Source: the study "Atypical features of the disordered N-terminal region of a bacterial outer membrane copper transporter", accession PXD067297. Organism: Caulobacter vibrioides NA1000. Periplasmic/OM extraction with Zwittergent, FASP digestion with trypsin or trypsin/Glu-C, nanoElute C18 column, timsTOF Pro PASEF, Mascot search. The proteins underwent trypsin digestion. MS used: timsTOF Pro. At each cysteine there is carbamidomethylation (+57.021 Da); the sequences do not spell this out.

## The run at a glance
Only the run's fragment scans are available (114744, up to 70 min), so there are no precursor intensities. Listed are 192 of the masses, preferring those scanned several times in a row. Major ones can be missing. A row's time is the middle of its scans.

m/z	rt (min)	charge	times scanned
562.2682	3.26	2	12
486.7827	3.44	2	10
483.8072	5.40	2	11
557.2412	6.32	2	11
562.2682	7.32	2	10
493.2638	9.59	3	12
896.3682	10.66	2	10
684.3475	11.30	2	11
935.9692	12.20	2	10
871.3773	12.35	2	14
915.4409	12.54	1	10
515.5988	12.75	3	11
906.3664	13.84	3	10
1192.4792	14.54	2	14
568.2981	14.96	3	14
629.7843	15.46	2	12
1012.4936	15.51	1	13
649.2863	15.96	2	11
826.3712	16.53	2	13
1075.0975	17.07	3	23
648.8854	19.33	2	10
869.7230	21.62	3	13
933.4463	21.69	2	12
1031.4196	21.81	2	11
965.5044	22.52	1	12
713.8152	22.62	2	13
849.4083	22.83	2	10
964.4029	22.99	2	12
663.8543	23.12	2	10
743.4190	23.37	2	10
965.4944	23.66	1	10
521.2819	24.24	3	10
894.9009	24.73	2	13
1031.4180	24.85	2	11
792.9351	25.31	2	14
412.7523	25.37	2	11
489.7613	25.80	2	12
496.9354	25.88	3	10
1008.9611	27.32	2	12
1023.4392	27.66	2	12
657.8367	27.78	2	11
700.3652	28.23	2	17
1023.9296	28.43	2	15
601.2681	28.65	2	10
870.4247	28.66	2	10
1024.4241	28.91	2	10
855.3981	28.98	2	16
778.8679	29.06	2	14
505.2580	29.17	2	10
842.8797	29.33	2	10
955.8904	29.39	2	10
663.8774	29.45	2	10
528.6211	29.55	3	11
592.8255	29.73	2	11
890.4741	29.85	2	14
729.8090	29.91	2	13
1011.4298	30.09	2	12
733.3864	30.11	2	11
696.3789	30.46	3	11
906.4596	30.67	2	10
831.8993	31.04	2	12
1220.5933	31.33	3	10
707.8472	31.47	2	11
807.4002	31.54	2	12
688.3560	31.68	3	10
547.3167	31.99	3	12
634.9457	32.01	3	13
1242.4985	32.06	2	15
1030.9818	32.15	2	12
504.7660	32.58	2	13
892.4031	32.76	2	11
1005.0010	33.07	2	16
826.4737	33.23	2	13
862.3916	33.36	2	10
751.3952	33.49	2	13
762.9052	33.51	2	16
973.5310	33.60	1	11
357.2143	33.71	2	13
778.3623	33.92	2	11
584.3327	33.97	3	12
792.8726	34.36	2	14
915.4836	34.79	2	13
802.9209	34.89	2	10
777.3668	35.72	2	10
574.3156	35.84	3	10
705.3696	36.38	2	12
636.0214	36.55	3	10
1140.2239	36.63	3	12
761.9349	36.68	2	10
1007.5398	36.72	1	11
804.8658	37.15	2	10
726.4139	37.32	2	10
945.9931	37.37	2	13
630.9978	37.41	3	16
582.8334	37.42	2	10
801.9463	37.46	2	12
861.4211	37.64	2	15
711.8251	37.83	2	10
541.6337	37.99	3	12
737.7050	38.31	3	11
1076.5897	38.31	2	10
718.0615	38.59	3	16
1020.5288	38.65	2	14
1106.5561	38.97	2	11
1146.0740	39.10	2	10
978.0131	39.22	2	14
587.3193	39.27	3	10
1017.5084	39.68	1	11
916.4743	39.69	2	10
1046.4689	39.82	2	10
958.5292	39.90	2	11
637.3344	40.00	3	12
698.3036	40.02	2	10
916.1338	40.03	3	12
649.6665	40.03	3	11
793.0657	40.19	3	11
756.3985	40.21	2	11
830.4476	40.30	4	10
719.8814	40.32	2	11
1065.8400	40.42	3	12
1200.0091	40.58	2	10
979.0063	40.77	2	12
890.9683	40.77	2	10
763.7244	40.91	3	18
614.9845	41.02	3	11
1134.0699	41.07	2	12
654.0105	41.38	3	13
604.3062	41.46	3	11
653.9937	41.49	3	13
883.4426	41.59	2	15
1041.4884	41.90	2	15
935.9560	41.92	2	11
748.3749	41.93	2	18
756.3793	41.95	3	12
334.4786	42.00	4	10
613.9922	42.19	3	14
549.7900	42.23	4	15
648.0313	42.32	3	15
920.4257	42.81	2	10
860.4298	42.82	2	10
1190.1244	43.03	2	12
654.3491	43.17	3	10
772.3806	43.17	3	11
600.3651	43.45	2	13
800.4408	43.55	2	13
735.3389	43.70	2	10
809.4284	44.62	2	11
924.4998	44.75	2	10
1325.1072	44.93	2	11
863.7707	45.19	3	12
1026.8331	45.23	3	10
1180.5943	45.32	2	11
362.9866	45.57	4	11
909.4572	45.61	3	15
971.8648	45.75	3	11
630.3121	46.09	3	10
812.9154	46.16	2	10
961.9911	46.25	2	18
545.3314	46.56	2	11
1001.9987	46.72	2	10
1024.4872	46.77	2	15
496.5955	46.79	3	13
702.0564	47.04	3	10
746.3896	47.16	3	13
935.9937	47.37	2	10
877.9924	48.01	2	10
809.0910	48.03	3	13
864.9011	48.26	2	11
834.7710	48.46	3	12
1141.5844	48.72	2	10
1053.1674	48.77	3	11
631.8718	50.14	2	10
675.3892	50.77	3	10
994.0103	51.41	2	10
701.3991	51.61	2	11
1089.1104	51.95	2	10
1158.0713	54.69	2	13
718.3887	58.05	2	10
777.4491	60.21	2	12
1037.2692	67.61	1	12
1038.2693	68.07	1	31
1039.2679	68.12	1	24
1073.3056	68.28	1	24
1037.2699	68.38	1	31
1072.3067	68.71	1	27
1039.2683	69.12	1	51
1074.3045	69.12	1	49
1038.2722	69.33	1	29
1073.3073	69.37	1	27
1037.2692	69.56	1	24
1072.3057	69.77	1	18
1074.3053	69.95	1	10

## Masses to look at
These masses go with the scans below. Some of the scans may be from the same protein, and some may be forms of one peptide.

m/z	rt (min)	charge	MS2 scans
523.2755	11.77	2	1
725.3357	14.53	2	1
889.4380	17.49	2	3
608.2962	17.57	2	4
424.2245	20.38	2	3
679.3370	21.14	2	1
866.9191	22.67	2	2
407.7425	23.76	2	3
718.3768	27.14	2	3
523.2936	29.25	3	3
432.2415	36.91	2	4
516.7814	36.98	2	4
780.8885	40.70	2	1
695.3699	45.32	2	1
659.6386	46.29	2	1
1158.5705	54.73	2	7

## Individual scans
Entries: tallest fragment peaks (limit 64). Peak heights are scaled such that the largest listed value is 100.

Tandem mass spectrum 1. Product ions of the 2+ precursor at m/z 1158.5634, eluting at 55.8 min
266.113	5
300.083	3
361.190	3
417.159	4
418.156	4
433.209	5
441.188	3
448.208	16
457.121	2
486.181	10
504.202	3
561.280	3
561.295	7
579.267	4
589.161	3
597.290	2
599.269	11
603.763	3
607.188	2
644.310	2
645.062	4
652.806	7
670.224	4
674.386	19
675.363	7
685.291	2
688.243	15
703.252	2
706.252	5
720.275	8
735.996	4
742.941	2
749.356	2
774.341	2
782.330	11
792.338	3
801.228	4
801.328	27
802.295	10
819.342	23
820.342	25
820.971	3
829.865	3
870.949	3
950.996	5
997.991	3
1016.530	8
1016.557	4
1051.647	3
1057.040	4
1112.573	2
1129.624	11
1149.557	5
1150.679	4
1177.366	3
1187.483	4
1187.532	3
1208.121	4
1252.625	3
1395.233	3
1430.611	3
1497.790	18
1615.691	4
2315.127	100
Proposed peptides: unknown
Seems to contain ions of: DSDVSNSLPDGVLDNILISDAR, 2+, precursor 1158.06. Ions: b4 417.159, y5 561.295, y6 674.386, y10 1129.624, y14 1497.790

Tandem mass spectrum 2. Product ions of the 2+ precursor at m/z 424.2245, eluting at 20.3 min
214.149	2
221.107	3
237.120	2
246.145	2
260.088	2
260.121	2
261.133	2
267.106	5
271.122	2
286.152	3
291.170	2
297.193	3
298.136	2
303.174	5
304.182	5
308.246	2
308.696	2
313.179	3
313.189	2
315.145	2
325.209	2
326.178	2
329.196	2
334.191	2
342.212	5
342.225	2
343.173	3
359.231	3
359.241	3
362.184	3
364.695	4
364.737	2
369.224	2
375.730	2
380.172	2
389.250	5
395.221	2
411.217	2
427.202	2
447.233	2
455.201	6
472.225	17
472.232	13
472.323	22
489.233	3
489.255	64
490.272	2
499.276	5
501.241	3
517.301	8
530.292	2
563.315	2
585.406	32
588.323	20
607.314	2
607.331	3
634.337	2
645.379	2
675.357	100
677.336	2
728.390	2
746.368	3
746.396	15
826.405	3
Proposed peptides:
* TASVWGAR (very high, 99%)
Source protein: Phosphatidylglycerol--prolipoprotein diacylglyceryl transferase (lgt, B8GZV6)
Identified fragments: [(303.174, "y3"), (489.255, "y4"), (588.323, "y5"), (675.357, "y6"), (746.396, "y7"), (260.121, "b3"), (286.152, "y3-NH3"), (472.232, "y4-NH3"), (728.390, "y7-H2O"), (364.695, "y7-H2O++"), (315.145, "internal-WGA"), (343.173, "internal-VWG")]

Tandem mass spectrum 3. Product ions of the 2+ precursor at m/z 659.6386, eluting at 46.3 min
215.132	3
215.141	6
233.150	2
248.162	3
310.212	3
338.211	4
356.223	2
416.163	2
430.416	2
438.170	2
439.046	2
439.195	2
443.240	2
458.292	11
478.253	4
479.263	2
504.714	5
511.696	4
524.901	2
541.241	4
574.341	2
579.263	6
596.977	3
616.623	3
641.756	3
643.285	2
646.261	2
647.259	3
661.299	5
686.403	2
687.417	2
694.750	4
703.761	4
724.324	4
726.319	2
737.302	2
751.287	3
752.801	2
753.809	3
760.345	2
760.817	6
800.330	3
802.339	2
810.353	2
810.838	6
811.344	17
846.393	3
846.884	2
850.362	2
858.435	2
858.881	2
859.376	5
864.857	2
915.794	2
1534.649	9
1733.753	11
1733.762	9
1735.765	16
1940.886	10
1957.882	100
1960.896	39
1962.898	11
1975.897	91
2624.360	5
Proposed peptides: none found

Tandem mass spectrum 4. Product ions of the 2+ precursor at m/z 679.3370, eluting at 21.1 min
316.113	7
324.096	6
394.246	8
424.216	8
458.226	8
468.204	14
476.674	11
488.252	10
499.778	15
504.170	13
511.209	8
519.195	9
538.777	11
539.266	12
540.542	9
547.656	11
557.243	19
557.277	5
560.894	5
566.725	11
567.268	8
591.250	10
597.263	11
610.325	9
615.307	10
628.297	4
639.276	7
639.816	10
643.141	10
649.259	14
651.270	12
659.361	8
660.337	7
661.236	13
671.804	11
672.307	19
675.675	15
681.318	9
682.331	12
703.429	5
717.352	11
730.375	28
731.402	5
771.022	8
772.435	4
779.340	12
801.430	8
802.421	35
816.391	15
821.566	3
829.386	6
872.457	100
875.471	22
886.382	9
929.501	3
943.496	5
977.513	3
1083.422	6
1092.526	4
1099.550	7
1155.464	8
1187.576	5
Proposed peptides:
* AVDEAAAADQLQR (high, 90%)
Source protein: General secretion pathway protein F (pulF, A0A0H3C5C1)
Identified fragments: [(730.375, "y6"), (801.430, "y7"), (872.457, "y8"), (943.496, "y9"), (1187.576, "y11"), (628.297, "b7"), (468.204, "b5-H2O"), (681.318, "b8-H2O"), (316.113, "internal-DEA")]

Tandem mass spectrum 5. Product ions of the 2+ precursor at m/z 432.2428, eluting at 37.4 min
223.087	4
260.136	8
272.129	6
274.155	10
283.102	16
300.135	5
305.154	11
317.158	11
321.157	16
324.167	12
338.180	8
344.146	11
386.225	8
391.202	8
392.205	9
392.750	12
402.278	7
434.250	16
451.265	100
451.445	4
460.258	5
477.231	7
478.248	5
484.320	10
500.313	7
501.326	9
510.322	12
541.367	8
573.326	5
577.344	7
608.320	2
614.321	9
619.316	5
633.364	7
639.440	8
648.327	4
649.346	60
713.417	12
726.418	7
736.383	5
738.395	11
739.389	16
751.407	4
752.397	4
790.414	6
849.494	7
Proposed peptides: no peptide assigned

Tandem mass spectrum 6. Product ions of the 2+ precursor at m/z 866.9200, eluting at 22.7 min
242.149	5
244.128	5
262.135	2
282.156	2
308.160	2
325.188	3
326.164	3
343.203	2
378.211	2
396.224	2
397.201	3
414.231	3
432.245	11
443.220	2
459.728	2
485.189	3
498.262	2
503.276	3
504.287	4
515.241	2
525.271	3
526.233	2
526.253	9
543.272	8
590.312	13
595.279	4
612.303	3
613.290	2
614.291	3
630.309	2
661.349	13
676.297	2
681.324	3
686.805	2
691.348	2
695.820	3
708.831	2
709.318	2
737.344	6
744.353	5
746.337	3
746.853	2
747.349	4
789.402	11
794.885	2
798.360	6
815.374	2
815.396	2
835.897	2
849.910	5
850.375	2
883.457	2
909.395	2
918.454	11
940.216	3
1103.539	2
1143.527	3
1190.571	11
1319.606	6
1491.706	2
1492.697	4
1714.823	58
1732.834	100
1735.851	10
Proposed peptides:
* QLTAESNAEQASAGLDK (very high, 99%)
Source protein: 2-oxo-4-hydroxy-4-carboxy-5-ureidoimidazoline decarboxylase (CCNA_02689, A0A0H3CCU1)
Identified fragments: [(262.135, "y2"), (432.245, "y4"), (503.276, "y5"), (590.312, "y6"), (661.349, "y7"), (789.402, "y8"), (918.454, "y9"), (459.728, "y9++"), (1103.539, "y11"), (1190.571, "y12"), (1319.606, "y13"), (695.820, "y14++"), (1491.706, "y15"), (746.337, "y15++"), (242.149, "b2"), (343.203, "b3"), (414.231, "b4"), (543.272, "b5"), (630.309, "b6"), (744.353, "b7"), (815.396, "b8"), (1143.527, "b11"), (244.128, "y2-H2O"), (737.344, "y15-H2O++"), (325.188, "b3-H2O"), (396.224, "b4-H2O"), (397.201, "b4-NH3"), (525.271, "b5-H2O"), (526.253, "b5-NH3"), (612.303, "b6-H2O"), (613.290, "b6-NH3"), (798.360, "b8-NH3"), (1732.834, "parent"), (1492.697, "y15 iso1")]

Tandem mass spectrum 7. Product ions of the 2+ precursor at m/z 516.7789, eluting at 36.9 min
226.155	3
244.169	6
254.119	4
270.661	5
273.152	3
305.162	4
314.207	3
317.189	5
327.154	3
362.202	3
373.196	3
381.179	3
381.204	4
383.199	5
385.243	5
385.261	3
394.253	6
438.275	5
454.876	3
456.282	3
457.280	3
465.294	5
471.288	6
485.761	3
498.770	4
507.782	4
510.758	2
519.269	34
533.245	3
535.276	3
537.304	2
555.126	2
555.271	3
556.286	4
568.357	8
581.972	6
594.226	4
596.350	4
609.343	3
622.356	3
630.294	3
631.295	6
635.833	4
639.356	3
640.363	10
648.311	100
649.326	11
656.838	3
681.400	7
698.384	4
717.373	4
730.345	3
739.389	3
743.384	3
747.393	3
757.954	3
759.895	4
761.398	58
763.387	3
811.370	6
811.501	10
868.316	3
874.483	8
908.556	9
Proposed peptides:
* ASILEAMAAR (very high, 99%)
Source protein: 2-oxo-4-hydroxy-4-carboxy-5-ureidoimidazoline decarboxylase (CCNA_02689, A0A0H3CCU1)
Identified fragments: [(317.189, "y3"), (519.269, "y5"), (648.311, "y6"), (761.398, "y7"), (381.204, "y7++"), (874.483, "y8"), (385.243, "b4"), (630.294, "y6-H2O"), (631.295, "y6-NH3"), (743.384, "y7-H2O"), (244.169, "a3"), (507.782, "parent-H2O++"), (314.207, "internal-SIL")]
Further peaks fit a co-eluting peptide: LKDPSVPIQVNLPK, 3+, precursor 516.64. Ions: y4 471.288, b6 640.363, y7 811.501, y8 908.556

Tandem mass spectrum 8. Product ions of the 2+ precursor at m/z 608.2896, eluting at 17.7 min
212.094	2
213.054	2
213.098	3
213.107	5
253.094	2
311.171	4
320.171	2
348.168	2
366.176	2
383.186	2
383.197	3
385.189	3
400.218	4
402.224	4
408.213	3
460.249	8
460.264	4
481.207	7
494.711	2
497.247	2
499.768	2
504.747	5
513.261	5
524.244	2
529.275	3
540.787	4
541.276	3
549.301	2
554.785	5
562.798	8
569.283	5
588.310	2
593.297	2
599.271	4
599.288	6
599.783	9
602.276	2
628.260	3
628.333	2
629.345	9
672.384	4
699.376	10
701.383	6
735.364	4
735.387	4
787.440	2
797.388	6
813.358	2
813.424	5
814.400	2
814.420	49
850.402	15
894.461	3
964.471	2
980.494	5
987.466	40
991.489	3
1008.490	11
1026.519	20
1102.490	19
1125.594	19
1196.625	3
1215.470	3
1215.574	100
Proposed peptides:
* IDHDFQGVER (very high, 99%)
Source protein: Single domain receiver protein CleB (cleB, A0A0H3C7W7)
Identified fragments: [(460.249, "y4"), (588.310, "y5"), (735.387, "y6"), (850.402, "y7"), (987.466, "y8"), (1102.490, "y9"), (366.176, "b3"), (481.207, "b4"), (628.260, "b5"), (813.358, "b7"), (348.168, "b3-H2O"), (599.288, "parent-H2O++"), (599.783, "parent-NH3++"), (1215.574, "parent")]

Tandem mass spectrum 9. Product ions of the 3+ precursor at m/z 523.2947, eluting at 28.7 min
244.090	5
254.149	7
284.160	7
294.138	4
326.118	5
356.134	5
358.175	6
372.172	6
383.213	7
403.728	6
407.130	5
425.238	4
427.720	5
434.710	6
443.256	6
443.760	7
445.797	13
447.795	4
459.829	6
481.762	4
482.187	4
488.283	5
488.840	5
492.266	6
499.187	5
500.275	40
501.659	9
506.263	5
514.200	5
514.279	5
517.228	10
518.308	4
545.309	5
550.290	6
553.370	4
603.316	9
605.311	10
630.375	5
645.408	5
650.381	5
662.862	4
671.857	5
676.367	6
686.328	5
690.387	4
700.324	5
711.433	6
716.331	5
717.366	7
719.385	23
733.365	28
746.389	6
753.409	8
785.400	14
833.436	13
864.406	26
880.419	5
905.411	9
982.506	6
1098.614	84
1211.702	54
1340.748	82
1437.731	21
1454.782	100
Proposed peptides:
* INEIVNNPRPFVR (very high, 99%)
Source protein: Single domain receiver protein CleB (cleB, A0A0H3C7W7)
Identified fragments: [(518.308, "y4"), (443.256, "y7++"), (500.275, "y8++"), (1098.614, "y9"), (1211.702, "y10"), (1340.748, "y11"), (1454.782, "y12"), (719.385, "y12-NH3++"), (244.090, "internal-NE")]

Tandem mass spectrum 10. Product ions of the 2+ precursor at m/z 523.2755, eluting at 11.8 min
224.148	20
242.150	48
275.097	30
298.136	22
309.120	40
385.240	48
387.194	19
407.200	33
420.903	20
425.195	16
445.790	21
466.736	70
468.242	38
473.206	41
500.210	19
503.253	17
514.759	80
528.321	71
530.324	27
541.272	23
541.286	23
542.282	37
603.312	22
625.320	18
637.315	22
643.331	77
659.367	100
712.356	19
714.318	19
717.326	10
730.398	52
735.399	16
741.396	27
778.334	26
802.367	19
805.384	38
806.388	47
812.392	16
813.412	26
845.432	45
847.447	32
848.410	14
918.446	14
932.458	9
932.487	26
Proposed peptides:
* LSDAMGRPAK (very high, 99%)
Source protein: General secretion pathway protein F (pulF, A0A0H3C5C1)
Identified fragments: [(528.321, "y5"), (659.367, "y6"), (730.398, "y7"), (845.432, "y8"), (932.458, "y9"), (466.736, "y9++"), (387.194, "b4"), (298.136, "b3-H2O"), (500.210, "b5-H2O"), (714.318, "b7-NH3"), (514.759, "parent-NH3++")]

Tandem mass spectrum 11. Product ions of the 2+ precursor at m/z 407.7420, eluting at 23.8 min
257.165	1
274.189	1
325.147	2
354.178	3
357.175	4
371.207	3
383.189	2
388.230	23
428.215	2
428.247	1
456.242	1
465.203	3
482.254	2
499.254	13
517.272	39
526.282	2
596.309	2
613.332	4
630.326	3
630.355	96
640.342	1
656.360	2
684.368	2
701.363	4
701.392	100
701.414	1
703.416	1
Proposed peptides:
* LALENVR (high, 90%)
* IALENVR (very low, 5%)
Mass alone cannot separate the I and L versions.
Source protein: Phosphatidylglycerol--prolipoprotein diacylglyceryl transferase (lgt, B8GZV6)
Identified fragments, taking the likeliest candidate: [(274.189, "y2"), (388.230, "y3"), (517.272, "y4"), (630.355, "y5"), (701.392, "y6"), (257.165, "y2-NH3"), (371.207, "y3-NH3"), (613.332, "y5-NH3"), (684.368, "y6-NH3"), (357.175, "internal-LEN"), (428.215, "internal-ALEN"), (456.242, "internal-LENV")]

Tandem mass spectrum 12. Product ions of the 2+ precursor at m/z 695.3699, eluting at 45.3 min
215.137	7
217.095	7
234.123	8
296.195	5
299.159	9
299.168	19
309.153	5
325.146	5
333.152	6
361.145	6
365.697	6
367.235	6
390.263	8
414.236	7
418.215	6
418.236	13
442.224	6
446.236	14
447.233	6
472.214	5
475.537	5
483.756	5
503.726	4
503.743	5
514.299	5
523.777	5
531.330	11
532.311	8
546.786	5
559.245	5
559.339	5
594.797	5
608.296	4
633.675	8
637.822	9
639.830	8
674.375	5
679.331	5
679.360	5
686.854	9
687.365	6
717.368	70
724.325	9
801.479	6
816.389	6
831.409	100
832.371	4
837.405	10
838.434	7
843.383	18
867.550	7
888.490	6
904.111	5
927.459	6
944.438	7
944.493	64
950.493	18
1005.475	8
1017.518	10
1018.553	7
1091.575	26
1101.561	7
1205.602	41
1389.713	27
Proposed peptides:
* IANFINGELWGR (very high, 99%)
Source protein: Phosphatidylglycerol--prolipoprotein diacylglyceryl transferase (lgt, B8GZV6)
Identified fragments: [(418.215, "y3"), (717.368, "y6"), (831.409, "y7"), (944.493, "y8"), (1091.575, "y9"), (1205.602, "y10"), (299.168, "b3"), (446.236, "b4"), (927.459, "y8-NH3"), (594.797, "y10-NH3++"), (686.854, "parent-NH3++"), (333.152, "internal-ANF")]

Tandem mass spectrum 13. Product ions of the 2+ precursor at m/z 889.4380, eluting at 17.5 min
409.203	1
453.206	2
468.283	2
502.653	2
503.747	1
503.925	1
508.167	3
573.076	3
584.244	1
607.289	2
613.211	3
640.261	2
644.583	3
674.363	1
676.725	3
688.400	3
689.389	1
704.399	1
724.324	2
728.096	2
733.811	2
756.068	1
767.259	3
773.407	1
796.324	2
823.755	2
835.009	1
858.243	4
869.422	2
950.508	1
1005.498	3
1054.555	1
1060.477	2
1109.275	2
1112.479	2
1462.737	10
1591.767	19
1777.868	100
Proposed peptides:
* SLKEPIRDDAEAHEPA (high, 90%)
Source protein: Phosphatidylglycerol--prolipoprotein diacylglyceryl transferase (lgt, B8GZV6)
Identified fragments: [(453.206, "y4"), (724.324, "y7"), (1054.555, "b9"), (1462.737, "b13"), (1591.767, "b14"), (1777.868, "parent")]

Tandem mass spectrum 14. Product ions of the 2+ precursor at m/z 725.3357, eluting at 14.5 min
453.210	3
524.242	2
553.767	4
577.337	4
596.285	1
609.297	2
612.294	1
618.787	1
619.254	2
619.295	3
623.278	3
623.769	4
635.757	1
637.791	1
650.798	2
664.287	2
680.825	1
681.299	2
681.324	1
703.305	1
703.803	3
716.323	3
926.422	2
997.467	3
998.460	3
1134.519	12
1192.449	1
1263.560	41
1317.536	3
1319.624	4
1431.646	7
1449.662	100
Relative to scan 13, the neutral mass is about 328.20 Da lighter. The peaks in common include that scan's y4. Shifted by that mass: scan 13's b13 to 1134.519 (b10 here), b14 to 1263.560 (b11 here).
Proposed peptides:
* EPIRDDAEAHEPA (high, 90%)
Source protein: Phosphatidylglycerol--prolipoprotein diacylglyceryl transferase (lgt, B8GZV6)
Identified fragments: [(453.210, "y4"), (524.242, "y5"), (926.422, "b8"), (997.467, "b9"), (1134.519, "b10"), (1263.560, "b11"), (623.278, "b11-H2O++"), (623.769, "b11-NH3++"), (716.323, "parent-H2O++"), (1449.662, "parent")]

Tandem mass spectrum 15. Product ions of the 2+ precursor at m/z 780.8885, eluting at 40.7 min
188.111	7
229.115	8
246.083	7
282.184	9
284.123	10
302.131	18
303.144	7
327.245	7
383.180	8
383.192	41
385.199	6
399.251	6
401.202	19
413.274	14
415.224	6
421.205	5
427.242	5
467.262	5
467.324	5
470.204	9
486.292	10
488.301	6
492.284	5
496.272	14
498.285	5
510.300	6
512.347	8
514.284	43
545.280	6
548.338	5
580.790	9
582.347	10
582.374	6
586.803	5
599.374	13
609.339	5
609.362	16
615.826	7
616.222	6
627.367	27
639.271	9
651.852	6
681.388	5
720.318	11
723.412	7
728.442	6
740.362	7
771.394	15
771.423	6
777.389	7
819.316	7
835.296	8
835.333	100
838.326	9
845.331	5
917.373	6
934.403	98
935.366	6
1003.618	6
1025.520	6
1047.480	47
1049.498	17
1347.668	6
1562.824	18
Proposed peptides:
* DVSVLLVDDNANMR (high, 90%)
Source protein: Single domain receiver protein CleB (cleB, A0A0H3C7W7)
Identified fragments: [(720.318, "y6"), (835.333, "y7"), (934.403, "y8"), (1047.480, "y9"), (580.790, "y10++"), (302.131, "b3"), (401.202, "b4"), (514.284, "b5"), (627.367, "b6"), (917.373, "y8-NH3"), (284.123, "b3-H2O"), (383.192, "b4-H2O"), (496.272, "b5-H2O"), (609.362, "b6-H2O"), (486.292, "a5"), (599.374, "a6"), (413.274, "internal-SVLL")]

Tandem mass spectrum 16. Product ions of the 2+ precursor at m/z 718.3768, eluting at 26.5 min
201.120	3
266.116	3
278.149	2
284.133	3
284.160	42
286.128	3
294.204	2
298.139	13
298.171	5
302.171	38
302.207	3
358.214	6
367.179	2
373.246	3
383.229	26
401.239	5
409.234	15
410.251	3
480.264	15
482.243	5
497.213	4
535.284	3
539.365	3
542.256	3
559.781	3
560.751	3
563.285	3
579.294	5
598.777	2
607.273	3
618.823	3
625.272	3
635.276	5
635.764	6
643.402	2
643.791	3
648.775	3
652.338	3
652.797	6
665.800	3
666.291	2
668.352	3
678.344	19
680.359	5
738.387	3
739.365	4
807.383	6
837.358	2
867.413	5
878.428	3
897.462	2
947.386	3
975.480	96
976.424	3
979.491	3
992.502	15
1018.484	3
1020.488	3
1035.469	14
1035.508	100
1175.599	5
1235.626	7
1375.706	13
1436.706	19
Proposed peptides: unknown

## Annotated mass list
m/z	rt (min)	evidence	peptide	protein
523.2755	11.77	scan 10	LSDAMGRPAK	pulF
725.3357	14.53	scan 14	EPIRDDAEAHEPA	lgt
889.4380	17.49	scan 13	SLKEPIRDDAEAHEPA	lgt
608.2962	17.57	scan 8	IDHDFQGVER	cleB
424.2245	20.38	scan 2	TASVWGAR	lgt
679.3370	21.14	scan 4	AVDEAAAADQLQR	pulF
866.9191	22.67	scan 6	QLTAESNAEQASAGLDK	2-oxo-4-hydroxy-4-carboxy-5-ureidoimidazoline decarboxylase (A0A0H3CCU1)
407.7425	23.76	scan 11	LALENVR	lgt
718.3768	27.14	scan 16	not assigned	-
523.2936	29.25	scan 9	INEIVNNPRPFVR	cleB
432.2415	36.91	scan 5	not assigned	-
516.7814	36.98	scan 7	ASILEAMAAR	2-oxo-4-hydroxy-4-carboxy-5-ureidoimidazoline decarboxylase (A0A0H3CCU1)
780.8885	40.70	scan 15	DVSVLLVDDNANMR	cleB
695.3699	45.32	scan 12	IANFINGELWGR	lgt
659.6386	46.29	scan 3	not assigned	-
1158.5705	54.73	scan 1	not assigned	-

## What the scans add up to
- Scans 2, 11, 12, 13 and 14: 5 peptides of Phosphatidylglycerol--prolipoprotein diacylglyceryl transferase (lgt, B8GZV6). These scans cover residues 48-55, 157-168, 247-253 and 287-302 of its 302 residues.
- Scans 4 and 10: 2 peptides of General secretion pathway protein F (pulF, A0A0H3C5C1). These scans cover residues 22-34 and 115-124 of its 403 residues.
- Scans 6 and 7: 2 peptides of 2-oxo-4-hydroxy-4-carboxy-5-ureidoimidazoline decarboxylase (CCNA_02689, A0A0H3CCU1). These scans cover residues 85-101 and 135-144 of its 174 residues.
- Scans 8, 9 and 15: 3 peptides of Single domain receiver protein CleB (cleB, A0A0H3C7W7). These scans cover residues 8-21, 125-137 and 150-159 of its 184 residues.